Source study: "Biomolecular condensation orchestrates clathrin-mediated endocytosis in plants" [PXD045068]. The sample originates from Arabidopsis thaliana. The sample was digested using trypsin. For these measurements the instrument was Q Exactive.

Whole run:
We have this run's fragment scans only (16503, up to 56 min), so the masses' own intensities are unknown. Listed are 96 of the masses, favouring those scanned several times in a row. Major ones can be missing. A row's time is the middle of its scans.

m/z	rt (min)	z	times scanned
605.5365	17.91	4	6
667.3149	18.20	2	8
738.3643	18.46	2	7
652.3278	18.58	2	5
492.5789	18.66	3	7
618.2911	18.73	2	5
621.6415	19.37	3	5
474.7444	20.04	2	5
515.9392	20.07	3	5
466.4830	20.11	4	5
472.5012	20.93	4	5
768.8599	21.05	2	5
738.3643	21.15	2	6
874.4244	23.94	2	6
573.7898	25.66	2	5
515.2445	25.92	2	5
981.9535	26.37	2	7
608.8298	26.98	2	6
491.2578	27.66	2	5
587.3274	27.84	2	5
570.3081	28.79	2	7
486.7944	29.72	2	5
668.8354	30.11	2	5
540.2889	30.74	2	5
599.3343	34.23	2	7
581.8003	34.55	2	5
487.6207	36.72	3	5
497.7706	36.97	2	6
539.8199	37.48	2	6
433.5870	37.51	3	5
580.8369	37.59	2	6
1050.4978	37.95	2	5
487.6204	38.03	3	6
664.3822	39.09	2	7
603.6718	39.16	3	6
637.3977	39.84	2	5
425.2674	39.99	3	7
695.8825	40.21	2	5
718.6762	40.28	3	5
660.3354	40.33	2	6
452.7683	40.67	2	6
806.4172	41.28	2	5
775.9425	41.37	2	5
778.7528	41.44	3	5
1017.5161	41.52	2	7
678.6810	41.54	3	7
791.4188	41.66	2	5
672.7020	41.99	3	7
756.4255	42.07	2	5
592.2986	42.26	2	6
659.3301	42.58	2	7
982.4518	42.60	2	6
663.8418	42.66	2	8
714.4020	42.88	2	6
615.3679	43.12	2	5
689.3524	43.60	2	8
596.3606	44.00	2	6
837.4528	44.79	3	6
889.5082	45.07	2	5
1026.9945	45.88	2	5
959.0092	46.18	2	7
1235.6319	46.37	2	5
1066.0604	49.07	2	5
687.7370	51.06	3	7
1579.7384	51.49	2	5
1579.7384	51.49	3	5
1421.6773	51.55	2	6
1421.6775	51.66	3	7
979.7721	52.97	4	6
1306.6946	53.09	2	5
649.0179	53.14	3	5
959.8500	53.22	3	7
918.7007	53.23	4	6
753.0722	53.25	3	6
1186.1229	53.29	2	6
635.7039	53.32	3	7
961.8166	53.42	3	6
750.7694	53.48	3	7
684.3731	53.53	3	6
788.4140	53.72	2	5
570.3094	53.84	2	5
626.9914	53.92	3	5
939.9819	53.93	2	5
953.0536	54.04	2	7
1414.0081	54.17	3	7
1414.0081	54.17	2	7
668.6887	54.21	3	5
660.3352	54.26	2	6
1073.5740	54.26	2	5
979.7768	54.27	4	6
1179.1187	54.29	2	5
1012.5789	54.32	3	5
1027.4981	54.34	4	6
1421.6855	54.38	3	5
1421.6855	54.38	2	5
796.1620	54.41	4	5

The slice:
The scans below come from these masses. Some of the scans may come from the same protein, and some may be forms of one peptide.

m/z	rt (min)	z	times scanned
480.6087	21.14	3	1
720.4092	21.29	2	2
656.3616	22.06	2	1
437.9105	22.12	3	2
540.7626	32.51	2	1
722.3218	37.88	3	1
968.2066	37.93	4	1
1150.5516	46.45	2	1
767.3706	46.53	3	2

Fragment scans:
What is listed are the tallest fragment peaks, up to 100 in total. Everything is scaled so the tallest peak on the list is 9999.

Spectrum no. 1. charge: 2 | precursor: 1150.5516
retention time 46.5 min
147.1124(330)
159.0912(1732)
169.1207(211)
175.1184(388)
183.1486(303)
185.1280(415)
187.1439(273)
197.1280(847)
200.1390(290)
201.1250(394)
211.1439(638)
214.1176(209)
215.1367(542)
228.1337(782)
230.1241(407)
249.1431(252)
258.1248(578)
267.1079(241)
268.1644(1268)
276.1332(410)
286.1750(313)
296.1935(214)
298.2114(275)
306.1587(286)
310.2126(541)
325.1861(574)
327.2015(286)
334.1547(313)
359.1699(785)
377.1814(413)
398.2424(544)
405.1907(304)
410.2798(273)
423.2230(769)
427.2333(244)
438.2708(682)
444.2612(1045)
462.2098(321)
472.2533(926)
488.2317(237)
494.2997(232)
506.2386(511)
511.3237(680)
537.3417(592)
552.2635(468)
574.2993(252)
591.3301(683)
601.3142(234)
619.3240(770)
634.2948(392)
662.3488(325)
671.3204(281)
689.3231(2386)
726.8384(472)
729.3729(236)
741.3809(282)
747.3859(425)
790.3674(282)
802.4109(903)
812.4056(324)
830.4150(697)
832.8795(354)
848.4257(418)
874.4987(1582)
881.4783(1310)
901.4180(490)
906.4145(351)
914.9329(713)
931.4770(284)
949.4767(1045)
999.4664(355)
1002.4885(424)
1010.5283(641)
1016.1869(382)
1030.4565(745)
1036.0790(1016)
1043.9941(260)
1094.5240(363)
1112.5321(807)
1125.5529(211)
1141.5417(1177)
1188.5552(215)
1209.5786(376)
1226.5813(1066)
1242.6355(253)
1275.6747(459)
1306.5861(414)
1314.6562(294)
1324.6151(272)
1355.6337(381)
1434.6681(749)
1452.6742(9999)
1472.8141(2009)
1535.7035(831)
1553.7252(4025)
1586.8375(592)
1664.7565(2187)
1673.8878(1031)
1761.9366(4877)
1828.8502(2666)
Top candidate: LTAWFQTPENYFIHEFEK
ID confidence: confident, 99%
From: Tubulin--tyrosine ligase-like protein 12 SET-like domain-containing protein (C24_LOCUS6686, A0A5S9WV66)
Ions assigned: 147.1124 (y1), 159.0912 (imm W), 187.1439 (a2), 197.1280 (b2-H2O), 215.1367 (b2), 258.1248 (int AW), 267.1079 (int HE), 268.1644 (b3-H2O), 276.1332 (int FQ), 286.1750 (b3), 306.1587 (int WF-CO), 334.1547 (int WF), 359.1699 (int TAW), 377.1814 (int FQT), 405.1907 (int AWF), 423.2230 (y3), 444.2612 (a4), 462.2098 (int WFQ), 472.2533 (b4), 506.2386 (int TAWF), 552.2635 (y4), 591.3301 (a5), 601.3142 (b5-H2O), 619.3240 (b5), 671.3204 (y5-H2O), 689.3231 (y5), 726.8384 (y11++), 729.3729 (b6-H2O), 747.3859 (b6), 802.4109 (y6), 830.4150 (b7-H2O), 832.8795 (y13-NH3++), 848.4257 (b7), 906.4145 (y14-NH3++), 914.9329 (y14++), 931.4770 (y7-H2O), 949.4767 (y7), 999.4664 (y15-NH3++), 1094.5240 (y8-H2O), 1112.5321 (y8), 1141.5417 (prec-H2O++), 1188.5552 (b10), 1226.5813 (y9), 1355.6337 (y10), 1434.6681 (y11-H2O), 1452.6742 (y11), 1535.7035 (y12-H2O), 1553.7252 (y12), 1664.7565 (y13-NH3), 1828.8502 (y14)
Likely also present: INPLVPVDLVIDHSVQVDVAR/2 at m/z 1149.64, with 175.1184 (y1), 228.1337 (b2), 325.1861 (b3), 438.2708 (b4), 537.3417 (b5), 1010.5283 (y9), 1761.9366 (y16)

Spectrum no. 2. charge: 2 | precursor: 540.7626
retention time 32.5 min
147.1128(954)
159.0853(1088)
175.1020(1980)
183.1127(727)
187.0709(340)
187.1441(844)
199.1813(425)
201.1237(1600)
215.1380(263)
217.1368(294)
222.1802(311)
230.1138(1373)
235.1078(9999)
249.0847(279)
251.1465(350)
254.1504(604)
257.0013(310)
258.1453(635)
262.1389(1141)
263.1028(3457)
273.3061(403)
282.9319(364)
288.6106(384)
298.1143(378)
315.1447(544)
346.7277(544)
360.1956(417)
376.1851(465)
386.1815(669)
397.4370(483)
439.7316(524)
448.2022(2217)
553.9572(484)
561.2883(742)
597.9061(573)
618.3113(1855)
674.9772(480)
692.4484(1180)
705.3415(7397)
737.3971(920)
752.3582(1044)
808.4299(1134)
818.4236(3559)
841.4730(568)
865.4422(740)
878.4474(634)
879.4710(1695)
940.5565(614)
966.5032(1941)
Top candidate: DFLSGIGEDK
ID confidence: confident, 99%
From: Tubulin--tyrosine ligase-like protein 12 SET-like domain-containing protein (C24_LOCUS6686, A0A5S9WV66)
Ions assigned: 147.1128 (y1), 187.0709 (int GE), 235.1078 (a2), 258.1453 (int LSG), 262.1389 (y2), 263.1028 (b2), 376.1851 (b3), 448.2022 (y4), 561.2883 (y5), 618.3113 (y6), 705.3415 (y7), 818.4236 (y8)
Likely also present: LSAAWQLYK/2 at m/z 540.30, with 201.1237 (b2), 737.3971 (y5), 808.4299 (y6), 879.4710 (y7), 966.5032 (y8)

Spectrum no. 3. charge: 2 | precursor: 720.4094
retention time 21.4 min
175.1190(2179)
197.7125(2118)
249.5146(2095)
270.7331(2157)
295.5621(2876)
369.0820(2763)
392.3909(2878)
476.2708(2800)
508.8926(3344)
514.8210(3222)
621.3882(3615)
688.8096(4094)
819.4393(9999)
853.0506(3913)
Top candidate: KLNHKPTAEFVR
ID confidence: possible, 60%
Lower-ranked matches: something unlisted (possible, 40%)
From: Tubulin--tyrosine ligase-like protein 12 SET-like domain-containing protein (C24_LOCUS6686, A0A5S9WV66), if the peptide is right
Ions assigned: 175.1190 (y1), 476.2708 (b4-NH3), 621.3882 (b5), 819.4393 (y7)

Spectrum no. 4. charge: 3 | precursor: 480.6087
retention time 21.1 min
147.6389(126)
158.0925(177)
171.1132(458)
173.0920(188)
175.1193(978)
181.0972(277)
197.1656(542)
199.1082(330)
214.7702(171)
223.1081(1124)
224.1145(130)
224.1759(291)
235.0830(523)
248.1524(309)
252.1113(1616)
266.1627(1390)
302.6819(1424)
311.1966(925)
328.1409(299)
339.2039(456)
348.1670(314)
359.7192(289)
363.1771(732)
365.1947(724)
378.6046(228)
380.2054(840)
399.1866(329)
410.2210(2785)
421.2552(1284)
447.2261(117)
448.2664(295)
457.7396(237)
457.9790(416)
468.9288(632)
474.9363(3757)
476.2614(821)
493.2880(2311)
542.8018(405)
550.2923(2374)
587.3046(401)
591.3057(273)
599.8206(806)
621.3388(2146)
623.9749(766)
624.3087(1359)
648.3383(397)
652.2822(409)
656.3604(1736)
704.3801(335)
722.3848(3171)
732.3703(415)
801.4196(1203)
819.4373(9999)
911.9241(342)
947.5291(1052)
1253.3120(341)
Top candidate: KLNHKPTAEFVR
ID confidence: confident, 99%
From: Tubulin--tyrosine ligase-like protein 12 SET-like domain-containing protein (C24_LOCUS6686, A0A5S9WV66)
Ions assigned: 158.0925 (y1-NH3), 171.1132 (int PT-CO), 173.0920 (int TA), 175.1193 (y1), 181.0972 (int PT-H2O), 199.1082 (int PT), 224.1145 (int NH-CO), 224.1759 (b2-H2O), 252.1113 (int NH), 266.1627 (int HK), 302.6819 (b5-NH3++), 311.1966 (b5++), 339.2039 (b3-NH3), 359.7192 (b6++), 365.1947 (int LNH), 380.2054 (int NHK), 399.1866 (int PTAE), 410.2210 (y7++), 421.2552 (y3), 447.2261 (int AEFV), 474.9363 (prec-NH3+++), 476.2614 (b4-NH3), 493.2880 (b4), 542.8018 (y9++), 550.2923 (y4), 591.3057 (y10-NH3++), 599.8206 (y10++), 621.3388 (y5), 656.3604 (y11++), 704.3801 (y6-H2O), 722.3848 (y6), 801.4196 (y7-H2O), 819.4373 (y7), 947.5291 (y8)

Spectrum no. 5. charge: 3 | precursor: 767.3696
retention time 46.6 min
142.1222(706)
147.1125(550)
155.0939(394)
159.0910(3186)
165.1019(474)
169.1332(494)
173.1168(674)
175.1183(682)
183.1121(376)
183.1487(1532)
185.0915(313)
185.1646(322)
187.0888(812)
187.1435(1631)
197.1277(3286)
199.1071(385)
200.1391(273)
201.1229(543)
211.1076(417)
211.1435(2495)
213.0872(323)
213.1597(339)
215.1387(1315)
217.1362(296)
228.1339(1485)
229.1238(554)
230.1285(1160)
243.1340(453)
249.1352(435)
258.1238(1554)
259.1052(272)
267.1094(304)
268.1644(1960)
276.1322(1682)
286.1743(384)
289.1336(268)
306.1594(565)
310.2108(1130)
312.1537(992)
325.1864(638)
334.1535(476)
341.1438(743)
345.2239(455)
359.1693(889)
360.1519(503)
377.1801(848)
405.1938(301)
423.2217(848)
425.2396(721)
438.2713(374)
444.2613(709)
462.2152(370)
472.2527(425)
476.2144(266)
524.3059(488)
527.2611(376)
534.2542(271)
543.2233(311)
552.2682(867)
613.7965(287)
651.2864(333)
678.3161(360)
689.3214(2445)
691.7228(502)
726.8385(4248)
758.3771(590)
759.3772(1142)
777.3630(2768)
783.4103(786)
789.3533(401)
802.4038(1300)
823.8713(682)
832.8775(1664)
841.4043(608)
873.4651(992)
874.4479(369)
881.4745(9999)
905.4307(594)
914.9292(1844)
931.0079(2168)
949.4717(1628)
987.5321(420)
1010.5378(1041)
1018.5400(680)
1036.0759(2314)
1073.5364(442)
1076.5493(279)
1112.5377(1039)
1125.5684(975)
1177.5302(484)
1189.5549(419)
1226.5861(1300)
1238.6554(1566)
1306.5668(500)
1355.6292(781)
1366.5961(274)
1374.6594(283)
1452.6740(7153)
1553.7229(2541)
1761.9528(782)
Same neutral mass as scan 1, in a different charge state and at about the same time. The peaks in common include that scan's y7, y8, y9, y10, y11, y11++, y12 and y14++.
Top candidate: LTAWFQTPENYFIHEFEK
ID confidence: confident, 99%
From: Tubulin--tyrosine ligase-like protein 12 SET-like domain-containing protein (C24_LOCUS6686, A0A5S9WV66)
Ions assigned: 147.1125 (y1), 159.0910 (imm W), 187.1435 (a2), 197.1277 (b2-H2O), 199.1071 (int TP), 215.1387 (b2), 230.1285 (int AW-CO), 258.1238 (int AW), 267.1094 (int HE), 268.1644 (b3-H2O), 276.1322 (int FQ), 286.1743 (b3), 306.1594 (int WF-CO), 334.1535 (int WF), 341.1438 (int PEN), 359.1693 (int TAW), 377.1801 (int FQT), 405.1938 (int AWF), 423.2217 (y3), 444.2613 (a4), 462.2152 (int WFQ), 472.2527 (b4), 527.2611 (int FIHE), 534.2542 (y4-H2O), 552.2682 (y4), 613.7965 (y9++), 678.3161 (y10++), 689.3214 (y5), 726.8385 (y11++), 777.3630 (y12++), 802.4038 (y6), 832.8775 (y13-NH3++), 841.4043 (y13++), 914.9292 (y14++), 949.4717 (y7), 1112.5377 (y8), 1226.5861 (y9), 1355.6292 (y10), 1452.6740 (y11), 1553.7229 (y12)
Likely also present: INPLVPVDLVIDHSVQVDVAR/3 at m/z 766.76, with 175.1183 (y1), 228.1339 (b2), 325.1864 (b3), 345.2239 (y3), 438.2713 (b4), 1010.5378 (y9), 1125.5684 (y10), 1761.9528 (y16)

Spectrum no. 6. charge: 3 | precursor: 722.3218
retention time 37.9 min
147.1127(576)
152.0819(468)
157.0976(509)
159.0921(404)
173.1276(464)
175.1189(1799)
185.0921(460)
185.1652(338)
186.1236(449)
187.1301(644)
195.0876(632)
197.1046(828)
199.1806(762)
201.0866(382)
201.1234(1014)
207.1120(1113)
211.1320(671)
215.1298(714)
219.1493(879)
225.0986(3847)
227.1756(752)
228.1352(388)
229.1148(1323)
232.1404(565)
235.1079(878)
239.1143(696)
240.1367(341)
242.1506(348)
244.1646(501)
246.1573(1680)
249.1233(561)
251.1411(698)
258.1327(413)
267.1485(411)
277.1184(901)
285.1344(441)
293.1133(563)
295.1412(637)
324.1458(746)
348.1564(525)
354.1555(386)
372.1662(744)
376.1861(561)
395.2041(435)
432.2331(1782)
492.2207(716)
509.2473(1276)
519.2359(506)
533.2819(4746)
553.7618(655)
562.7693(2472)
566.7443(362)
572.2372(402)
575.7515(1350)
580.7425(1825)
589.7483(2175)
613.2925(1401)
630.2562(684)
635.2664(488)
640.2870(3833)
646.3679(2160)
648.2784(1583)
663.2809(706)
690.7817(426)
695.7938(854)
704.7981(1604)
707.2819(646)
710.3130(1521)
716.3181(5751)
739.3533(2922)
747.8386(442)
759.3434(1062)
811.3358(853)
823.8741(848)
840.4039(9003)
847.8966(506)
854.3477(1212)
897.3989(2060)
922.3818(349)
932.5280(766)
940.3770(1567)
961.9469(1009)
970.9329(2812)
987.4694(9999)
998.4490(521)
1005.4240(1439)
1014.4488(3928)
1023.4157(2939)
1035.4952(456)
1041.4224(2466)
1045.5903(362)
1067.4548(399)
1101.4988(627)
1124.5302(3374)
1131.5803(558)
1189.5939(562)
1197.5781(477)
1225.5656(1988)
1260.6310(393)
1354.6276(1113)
Top candidate: HSFFEYETHFTVMNYGR
ID confidence: confident, 99%
From: Tubulin--tyrosine ligase-like protein 12 SET-like domain-containing protein (C24_LOCUS6686, A0A5S9WV66)
Ions assigned: 173.1276 (int TV-CO), 175.1189 (y1), 197.1046 (a2), 201.1234 (int TV), 207.1120 (int SF-CO), 225.0986 (b2), 232.1404 (y2), 235.1079 (int SF), 239.1143 (int TH), 249.1233 (int FT), 277.1184 (int FE), 285.1344 (int HF), 293.1133 (int EY), 354.1555 (b3-H2O), 372.1662 (b3), 395.2041 (y3), 492.2207 (y4-NH3), 509.2473 (y4), 519.2359 (b4), 553.7618 (y9-H2O++), 562.7693 (y9++), 580.7425 (b9-H2O++), 589.7483 (b9++), 613.2925 (y10++), 640.2870 (y5), 648.2784 (b5), 663.2809 (b10++), 704.7981 (b11-H2O++), 716.3181 (prec-H2O+++), 739.3533 (y6), 759.3434 (y12++), 811.3358 (b6), 823.8741 (y13++), 840.4039 (y7), 897.3989 (y14++), 922.3818 (b7-H2O), 940.3770 (b7), 970.9329 (y15++), 987.4694 (y8), 1014.4488 (y16++), 1023.4157 (b8-H2O), 1041.4224 (b8), 1124.5302 (y9), 1225.5656 (y10), 1354.6276 (y11)

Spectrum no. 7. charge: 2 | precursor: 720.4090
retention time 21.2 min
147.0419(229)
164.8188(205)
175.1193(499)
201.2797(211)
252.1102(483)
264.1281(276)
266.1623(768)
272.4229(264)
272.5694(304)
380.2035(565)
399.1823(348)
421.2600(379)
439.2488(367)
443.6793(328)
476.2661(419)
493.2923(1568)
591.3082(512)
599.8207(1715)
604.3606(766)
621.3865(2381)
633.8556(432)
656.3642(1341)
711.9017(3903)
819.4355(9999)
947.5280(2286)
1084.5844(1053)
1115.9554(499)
Same neutral mass as scan 4, at another charge and at about the same time. Recurring here: that scan's b4, y1, y3, y7, y8, y10++ and y11++.
Top candidate: KLNHKPTAEFVR
ID confidence: confident, 99%
From: Tubulin--tyrosine ligase-like protein 12 SET-like domain-containing protein (C24_LOCUS6686, A0A5S9WV66)
Ions assigned: 175.1193 (y1), 252.1102 (int NH), 266.1623 (int HK), 380.2035 (int NHK), 421.2600 (y3), 476.2661 (b4-NH3), 493.2923 (b4), 591.3082 (y10-NH3++), 599.8207 (y10++), 604.3606 (b5-NH3), 621.3865 (b5), 656.3642 (y11++), 711.9017 (prec-NH3++), 819.4355 (y7), 947.5280 (y8), 1084.5844 (y9)

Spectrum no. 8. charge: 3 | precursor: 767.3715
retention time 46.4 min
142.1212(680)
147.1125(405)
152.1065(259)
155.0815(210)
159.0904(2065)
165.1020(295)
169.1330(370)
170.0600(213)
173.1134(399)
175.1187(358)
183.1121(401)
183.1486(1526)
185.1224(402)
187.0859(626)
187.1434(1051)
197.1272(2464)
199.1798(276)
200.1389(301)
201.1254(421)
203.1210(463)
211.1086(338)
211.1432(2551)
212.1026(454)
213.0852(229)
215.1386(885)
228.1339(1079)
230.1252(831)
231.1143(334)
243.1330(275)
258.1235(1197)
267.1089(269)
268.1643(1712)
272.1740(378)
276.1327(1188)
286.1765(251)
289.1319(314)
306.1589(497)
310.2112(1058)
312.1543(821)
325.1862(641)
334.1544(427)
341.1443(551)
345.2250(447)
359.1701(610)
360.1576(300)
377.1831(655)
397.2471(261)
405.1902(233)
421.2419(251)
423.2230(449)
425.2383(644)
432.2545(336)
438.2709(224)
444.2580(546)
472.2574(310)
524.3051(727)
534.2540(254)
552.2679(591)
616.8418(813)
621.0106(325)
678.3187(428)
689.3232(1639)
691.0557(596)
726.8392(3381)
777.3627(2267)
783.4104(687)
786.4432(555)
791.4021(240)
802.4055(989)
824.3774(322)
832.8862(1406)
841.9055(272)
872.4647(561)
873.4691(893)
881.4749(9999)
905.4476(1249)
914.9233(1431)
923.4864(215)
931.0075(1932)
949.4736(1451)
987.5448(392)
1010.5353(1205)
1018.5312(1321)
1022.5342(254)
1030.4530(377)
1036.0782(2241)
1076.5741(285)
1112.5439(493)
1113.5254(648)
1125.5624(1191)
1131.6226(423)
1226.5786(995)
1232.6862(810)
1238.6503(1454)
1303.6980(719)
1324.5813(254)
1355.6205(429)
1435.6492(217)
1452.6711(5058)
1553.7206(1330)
The same neutral mass as scan 1, at another charge and at about the same time. Recurring here: scan 1's y7, y8, y9, y10, y11, y11++, y12 and y14++.
Top candidate: LTAWFQTPENYFIHEFEK
ID confidence: confident, 99%
From: Tubulin--tyrosine ligase-like protein 12 SET-like domain-containing protein (C24_LOCUS6686, A0A5S9WV66)
Ions assigned: 147.1125 (y1), 159.0904 (imm W), 187.1434 (a2), 197.1272 (b2-H2O), 215.1386 (b2), 268.1643 (b3-H2O), 286.1765 (b3), 341.1443 (int PEN), 359.1701 (int TAW), 377.1831 (int FQT), 405.1902 (int AWF), 423.2230 (y3), 444.2580 (a4), 472.2574 (b4), 534.2540 (y4-H2O), 552.2679 (y4), 678.3187 (y10++), 689.3232 (y5), 726.8392 (y11++), 777.3627 (y12++), 802.4055 (y6), 832.8862 (y13-NH3++), 914.9233 (y14++), 949.4736 (y7), 1112.5439 (y8), 1226.5786 (y9), 1355.6205 (y10), 1435.6492 (y11-NH3), 1452.6711 (y11), 1553.7206 (y12)
Likely also present: INPLVPVDLVIDHSVQVDVAR/3 at m/z 766.76, with 175.1187 (y1), 228.1339 (b2), 325.1862 (b3), 345.2250 (y3), 438.2709 (b4), 786.4432 (y7), 1010.5353 (y9), 1125.5624 (y10), 1238.6503 (y11)

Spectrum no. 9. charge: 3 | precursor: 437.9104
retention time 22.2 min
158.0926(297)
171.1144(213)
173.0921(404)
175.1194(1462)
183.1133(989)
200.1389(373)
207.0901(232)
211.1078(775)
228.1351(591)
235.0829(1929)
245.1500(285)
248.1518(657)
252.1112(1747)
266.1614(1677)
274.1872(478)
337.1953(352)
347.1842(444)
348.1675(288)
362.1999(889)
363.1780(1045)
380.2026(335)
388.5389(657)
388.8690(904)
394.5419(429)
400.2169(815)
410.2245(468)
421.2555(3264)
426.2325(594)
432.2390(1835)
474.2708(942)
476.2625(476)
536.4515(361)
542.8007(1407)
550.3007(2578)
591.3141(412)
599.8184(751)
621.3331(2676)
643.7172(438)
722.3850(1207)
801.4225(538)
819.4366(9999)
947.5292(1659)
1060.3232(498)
Compared with scan 7, this peptide measures about 128.09 Da lighter. Recurring here: scan 7's y1, y3, y7, y8 and y10++.
Top candidate: LNHKPTAEFVR
ID confidence: confident, 99%
From: Tubulin--tyrosine ligase-like protein 12 SET-like domain-containing protein (C24_LOCUS6686, A0A5S9WV66)
Ions assigned: 158.0926 (y1-NH3), 173.0921 (int TA), 175.1194 (y1), 200.1389 (a2), 211.1078 (b2-NH3), 228.1351 (b2), 252.1112 (int NH), 266.1614 (int HK), 274.1872 (y2), 337.1953 (a3), 347.1842 (b3-H2O), 348.1675 (b3-NH3), 362.1999 (y9+++), 380.2026 (int NHK), 400.2169 (y10+++), 410.2245 (y7++), 421.2555 (y3), 432.2390 (prec-NH3+++), 474.2708 (y8++), 476.2625 (b4-NH3), 542.8007 (y9++), 550.3007 (y4), 591.3141 (y10-NH3++), 599.8184 (y10++), 621.3331 (y5), 722.3850 (y6), 801.4225 (y7-H2O), 819.4366 (y7), 947.5292 (y8)

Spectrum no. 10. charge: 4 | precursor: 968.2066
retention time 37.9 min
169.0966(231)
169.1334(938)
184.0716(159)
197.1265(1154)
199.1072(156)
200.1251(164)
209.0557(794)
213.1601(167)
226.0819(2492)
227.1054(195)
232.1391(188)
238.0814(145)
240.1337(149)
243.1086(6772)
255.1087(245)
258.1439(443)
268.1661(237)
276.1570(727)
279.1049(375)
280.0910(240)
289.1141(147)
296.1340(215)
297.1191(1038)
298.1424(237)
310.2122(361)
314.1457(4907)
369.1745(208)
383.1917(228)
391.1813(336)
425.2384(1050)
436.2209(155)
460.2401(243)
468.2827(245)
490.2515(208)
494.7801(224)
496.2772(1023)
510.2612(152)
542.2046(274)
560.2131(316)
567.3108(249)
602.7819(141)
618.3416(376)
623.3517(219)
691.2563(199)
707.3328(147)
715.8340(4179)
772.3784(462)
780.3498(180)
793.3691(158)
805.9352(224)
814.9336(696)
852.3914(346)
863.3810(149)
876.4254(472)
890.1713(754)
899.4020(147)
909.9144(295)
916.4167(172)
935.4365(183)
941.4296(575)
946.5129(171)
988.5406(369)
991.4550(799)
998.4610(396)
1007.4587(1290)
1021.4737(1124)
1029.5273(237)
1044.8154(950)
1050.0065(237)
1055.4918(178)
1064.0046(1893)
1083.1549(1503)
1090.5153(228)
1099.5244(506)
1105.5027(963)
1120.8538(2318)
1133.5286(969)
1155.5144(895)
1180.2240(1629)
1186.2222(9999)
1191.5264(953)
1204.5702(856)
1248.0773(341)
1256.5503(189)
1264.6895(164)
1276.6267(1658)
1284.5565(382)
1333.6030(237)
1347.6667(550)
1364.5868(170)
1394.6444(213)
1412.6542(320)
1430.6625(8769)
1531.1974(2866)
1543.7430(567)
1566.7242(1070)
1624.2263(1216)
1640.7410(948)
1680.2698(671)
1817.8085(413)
Top candidate: none found

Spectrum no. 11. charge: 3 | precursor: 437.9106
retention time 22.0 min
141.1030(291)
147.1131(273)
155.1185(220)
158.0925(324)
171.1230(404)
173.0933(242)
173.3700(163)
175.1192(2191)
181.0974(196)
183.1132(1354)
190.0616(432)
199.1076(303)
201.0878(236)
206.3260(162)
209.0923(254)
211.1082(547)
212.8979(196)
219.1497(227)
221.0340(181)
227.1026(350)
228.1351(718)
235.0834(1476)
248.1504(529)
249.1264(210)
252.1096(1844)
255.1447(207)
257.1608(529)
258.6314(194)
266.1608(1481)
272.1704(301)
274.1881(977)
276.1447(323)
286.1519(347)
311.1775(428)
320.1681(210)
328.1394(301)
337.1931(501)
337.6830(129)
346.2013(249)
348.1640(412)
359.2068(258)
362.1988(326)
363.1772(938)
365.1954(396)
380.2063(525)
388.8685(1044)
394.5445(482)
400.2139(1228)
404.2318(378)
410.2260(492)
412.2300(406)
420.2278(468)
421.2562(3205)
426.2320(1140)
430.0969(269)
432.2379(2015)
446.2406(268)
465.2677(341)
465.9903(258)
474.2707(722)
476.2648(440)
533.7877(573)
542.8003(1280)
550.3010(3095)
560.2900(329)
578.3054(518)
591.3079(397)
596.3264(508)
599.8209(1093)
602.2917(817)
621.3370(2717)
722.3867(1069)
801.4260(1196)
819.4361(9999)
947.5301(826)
The same precursor as scan 9 and at about the same time. The peaks in common include that scan's y6, y7, y7++, y8, y8++, y9++, y10++ and y10+++.
Top candidate: LNHKPTAEFVR
ID confidence: confident, 99%
From: Tubulin--tyrosine ligase-like protein 12 SET-like domain-containing protein (C24_LOCUS6686, A0A5S9WV66)
Ions assigned: 158.0925 (y1-NH3), 173.0933 (int TA), 175.1192 (y1), 181.0974 (int PT-H2O), 199.1076 (int PT), 201.0878 (int AE), 211.1082 (b2-NH3), 228.1351 (b2), 252.1096 (int NH), 257.1608 (y2-NH3), 266.1608 (int HK), 274.1881 (y2), 311.1775 (y5++), 337.6830 (b6-NH3++), 346.2013 (b6++), 348.1640 (b3-NH3), 365.1954 (b3), 380.2063 (int NHK), 400.2139 (y10+++), 404.2318 (y3-NH3), 410.2260 (y7++), 421.2562 (y3), 432.2379 (prec-NH3+++), 446.2406 (b8++), 465.2677 (y8-H2O++), 474.2707 (y8++), 476.2648 (b4-NH3), 533.7877 (y9-H2O++), 542.8003 (y9++), 550.3010 (y4), 591.3079 (y10-NH3++), 599.8209 (y10++), 621.3370 (y5), 722.3867 (y6), 801.4260 (y7-H2O), 819.4361 (y7), 947.5301 (y8)

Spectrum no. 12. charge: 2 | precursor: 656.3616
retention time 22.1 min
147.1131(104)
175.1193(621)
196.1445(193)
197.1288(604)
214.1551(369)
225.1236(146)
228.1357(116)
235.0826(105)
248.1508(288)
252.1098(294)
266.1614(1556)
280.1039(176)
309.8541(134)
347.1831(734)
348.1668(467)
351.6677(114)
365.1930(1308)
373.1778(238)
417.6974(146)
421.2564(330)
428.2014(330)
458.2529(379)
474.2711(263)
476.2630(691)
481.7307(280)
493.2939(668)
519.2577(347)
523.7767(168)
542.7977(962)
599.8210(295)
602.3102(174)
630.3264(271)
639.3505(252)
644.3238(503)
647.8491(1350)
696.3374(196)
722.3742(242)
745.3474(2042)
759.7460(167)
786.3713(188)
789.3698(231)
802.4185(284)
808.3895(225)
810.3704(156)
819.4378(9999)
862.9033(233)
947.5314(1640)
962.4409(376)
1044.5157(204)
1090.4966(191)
Same neutral mass as scan 9, at another charge and at about the same time. The peaks in common include that scan's y1, y3, y6, y7, y8, y8++, y9++ and y10++.
Top candidate: LNHKPTAEFVR
ID confidence: confident, 99%
From: Tubulin--tyrosine ligase-like protein 12 SET-like domain-containing protein (C24_LOCUS6686, A0A5S9WV66)
Ions assigned: 175.1193 (y1), 228.1357 (b2), 252.1098 (int NH), 266.1614 (int HK), 347.1831 (b3-H2O), 348.1668 (b3-NH3), 365.1930 (b3), 421.2564 (y3), 474.2711 (y8++), 476.2630 (b4-NH3), 493.2939 (b4), 542.7977 (y9++), 599.8210 (y10++), 647.8491 (prec-NH3++), 722.3742 (y6), 802.4185 (y7-NH3), 819.4378 (y7), 947.5314 (y8)

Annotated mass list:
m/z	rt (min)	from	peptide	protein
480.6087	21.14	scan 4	KLNHKPTAEFVR	Tubulin--tyrosine ligase-like protein 12 SET-like domain-containing protein (A0A5S9WV66)
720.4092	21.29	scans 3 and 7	KLNHKPTAEFVR	Tubulin--tyrosine ligase-like protein 12 SET-like domain-containing protein (A0A5S9WV66)
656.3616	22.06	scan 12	LNHKPTAEFVR	Tubulin--tyrosine ligase-like protein 12 SET-like domain-containing protein (A0A5S9WV66)
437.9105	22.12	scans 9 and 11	LNHKPTAEFVR	Tubulin--tyrosine ligase-like protein 12 SET-like domain-containing protein (A0A5S9WV66)
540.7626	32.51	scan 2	DFLSGIGEDK	Tubulin--tyrosine ligase-like protein 12 SET-like domain-containing protein (A0A5S9WV66)
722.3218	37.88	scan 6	HSFFEYETHFTVMNYGR	Tubulin--tyrosine ligase-like protein 12 SET-like domain-containing protein (A0A5S9WV66)
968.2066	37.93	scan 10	unknown	-
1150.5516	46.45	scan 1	LTAWFQTPENYFIHEFEK	Tubulin--tyrosine ligase-like protein 12 SET-like domain-containing protein (A0A5S9WV66)
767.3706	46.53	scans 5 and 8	LTAWFQTPENYFIHEFEK	Tubulin--tyrosine ligase-like protein 12 SET-like domain-containing protein (A0A5S9WV66)

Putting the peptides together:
- Scans 1, 2, 4, 5, 6, 7, 8, 9, 11 and 12: 5 peptides of Tubulin--tyrosine ligase-like protein 12 SET-like domain-containing protein (C24_LOCUS6686, A0A5S9WV66). These scans cover residues 464-473, 479-496 and 721-749 of its 857 residues. Scan 3 may belong here too.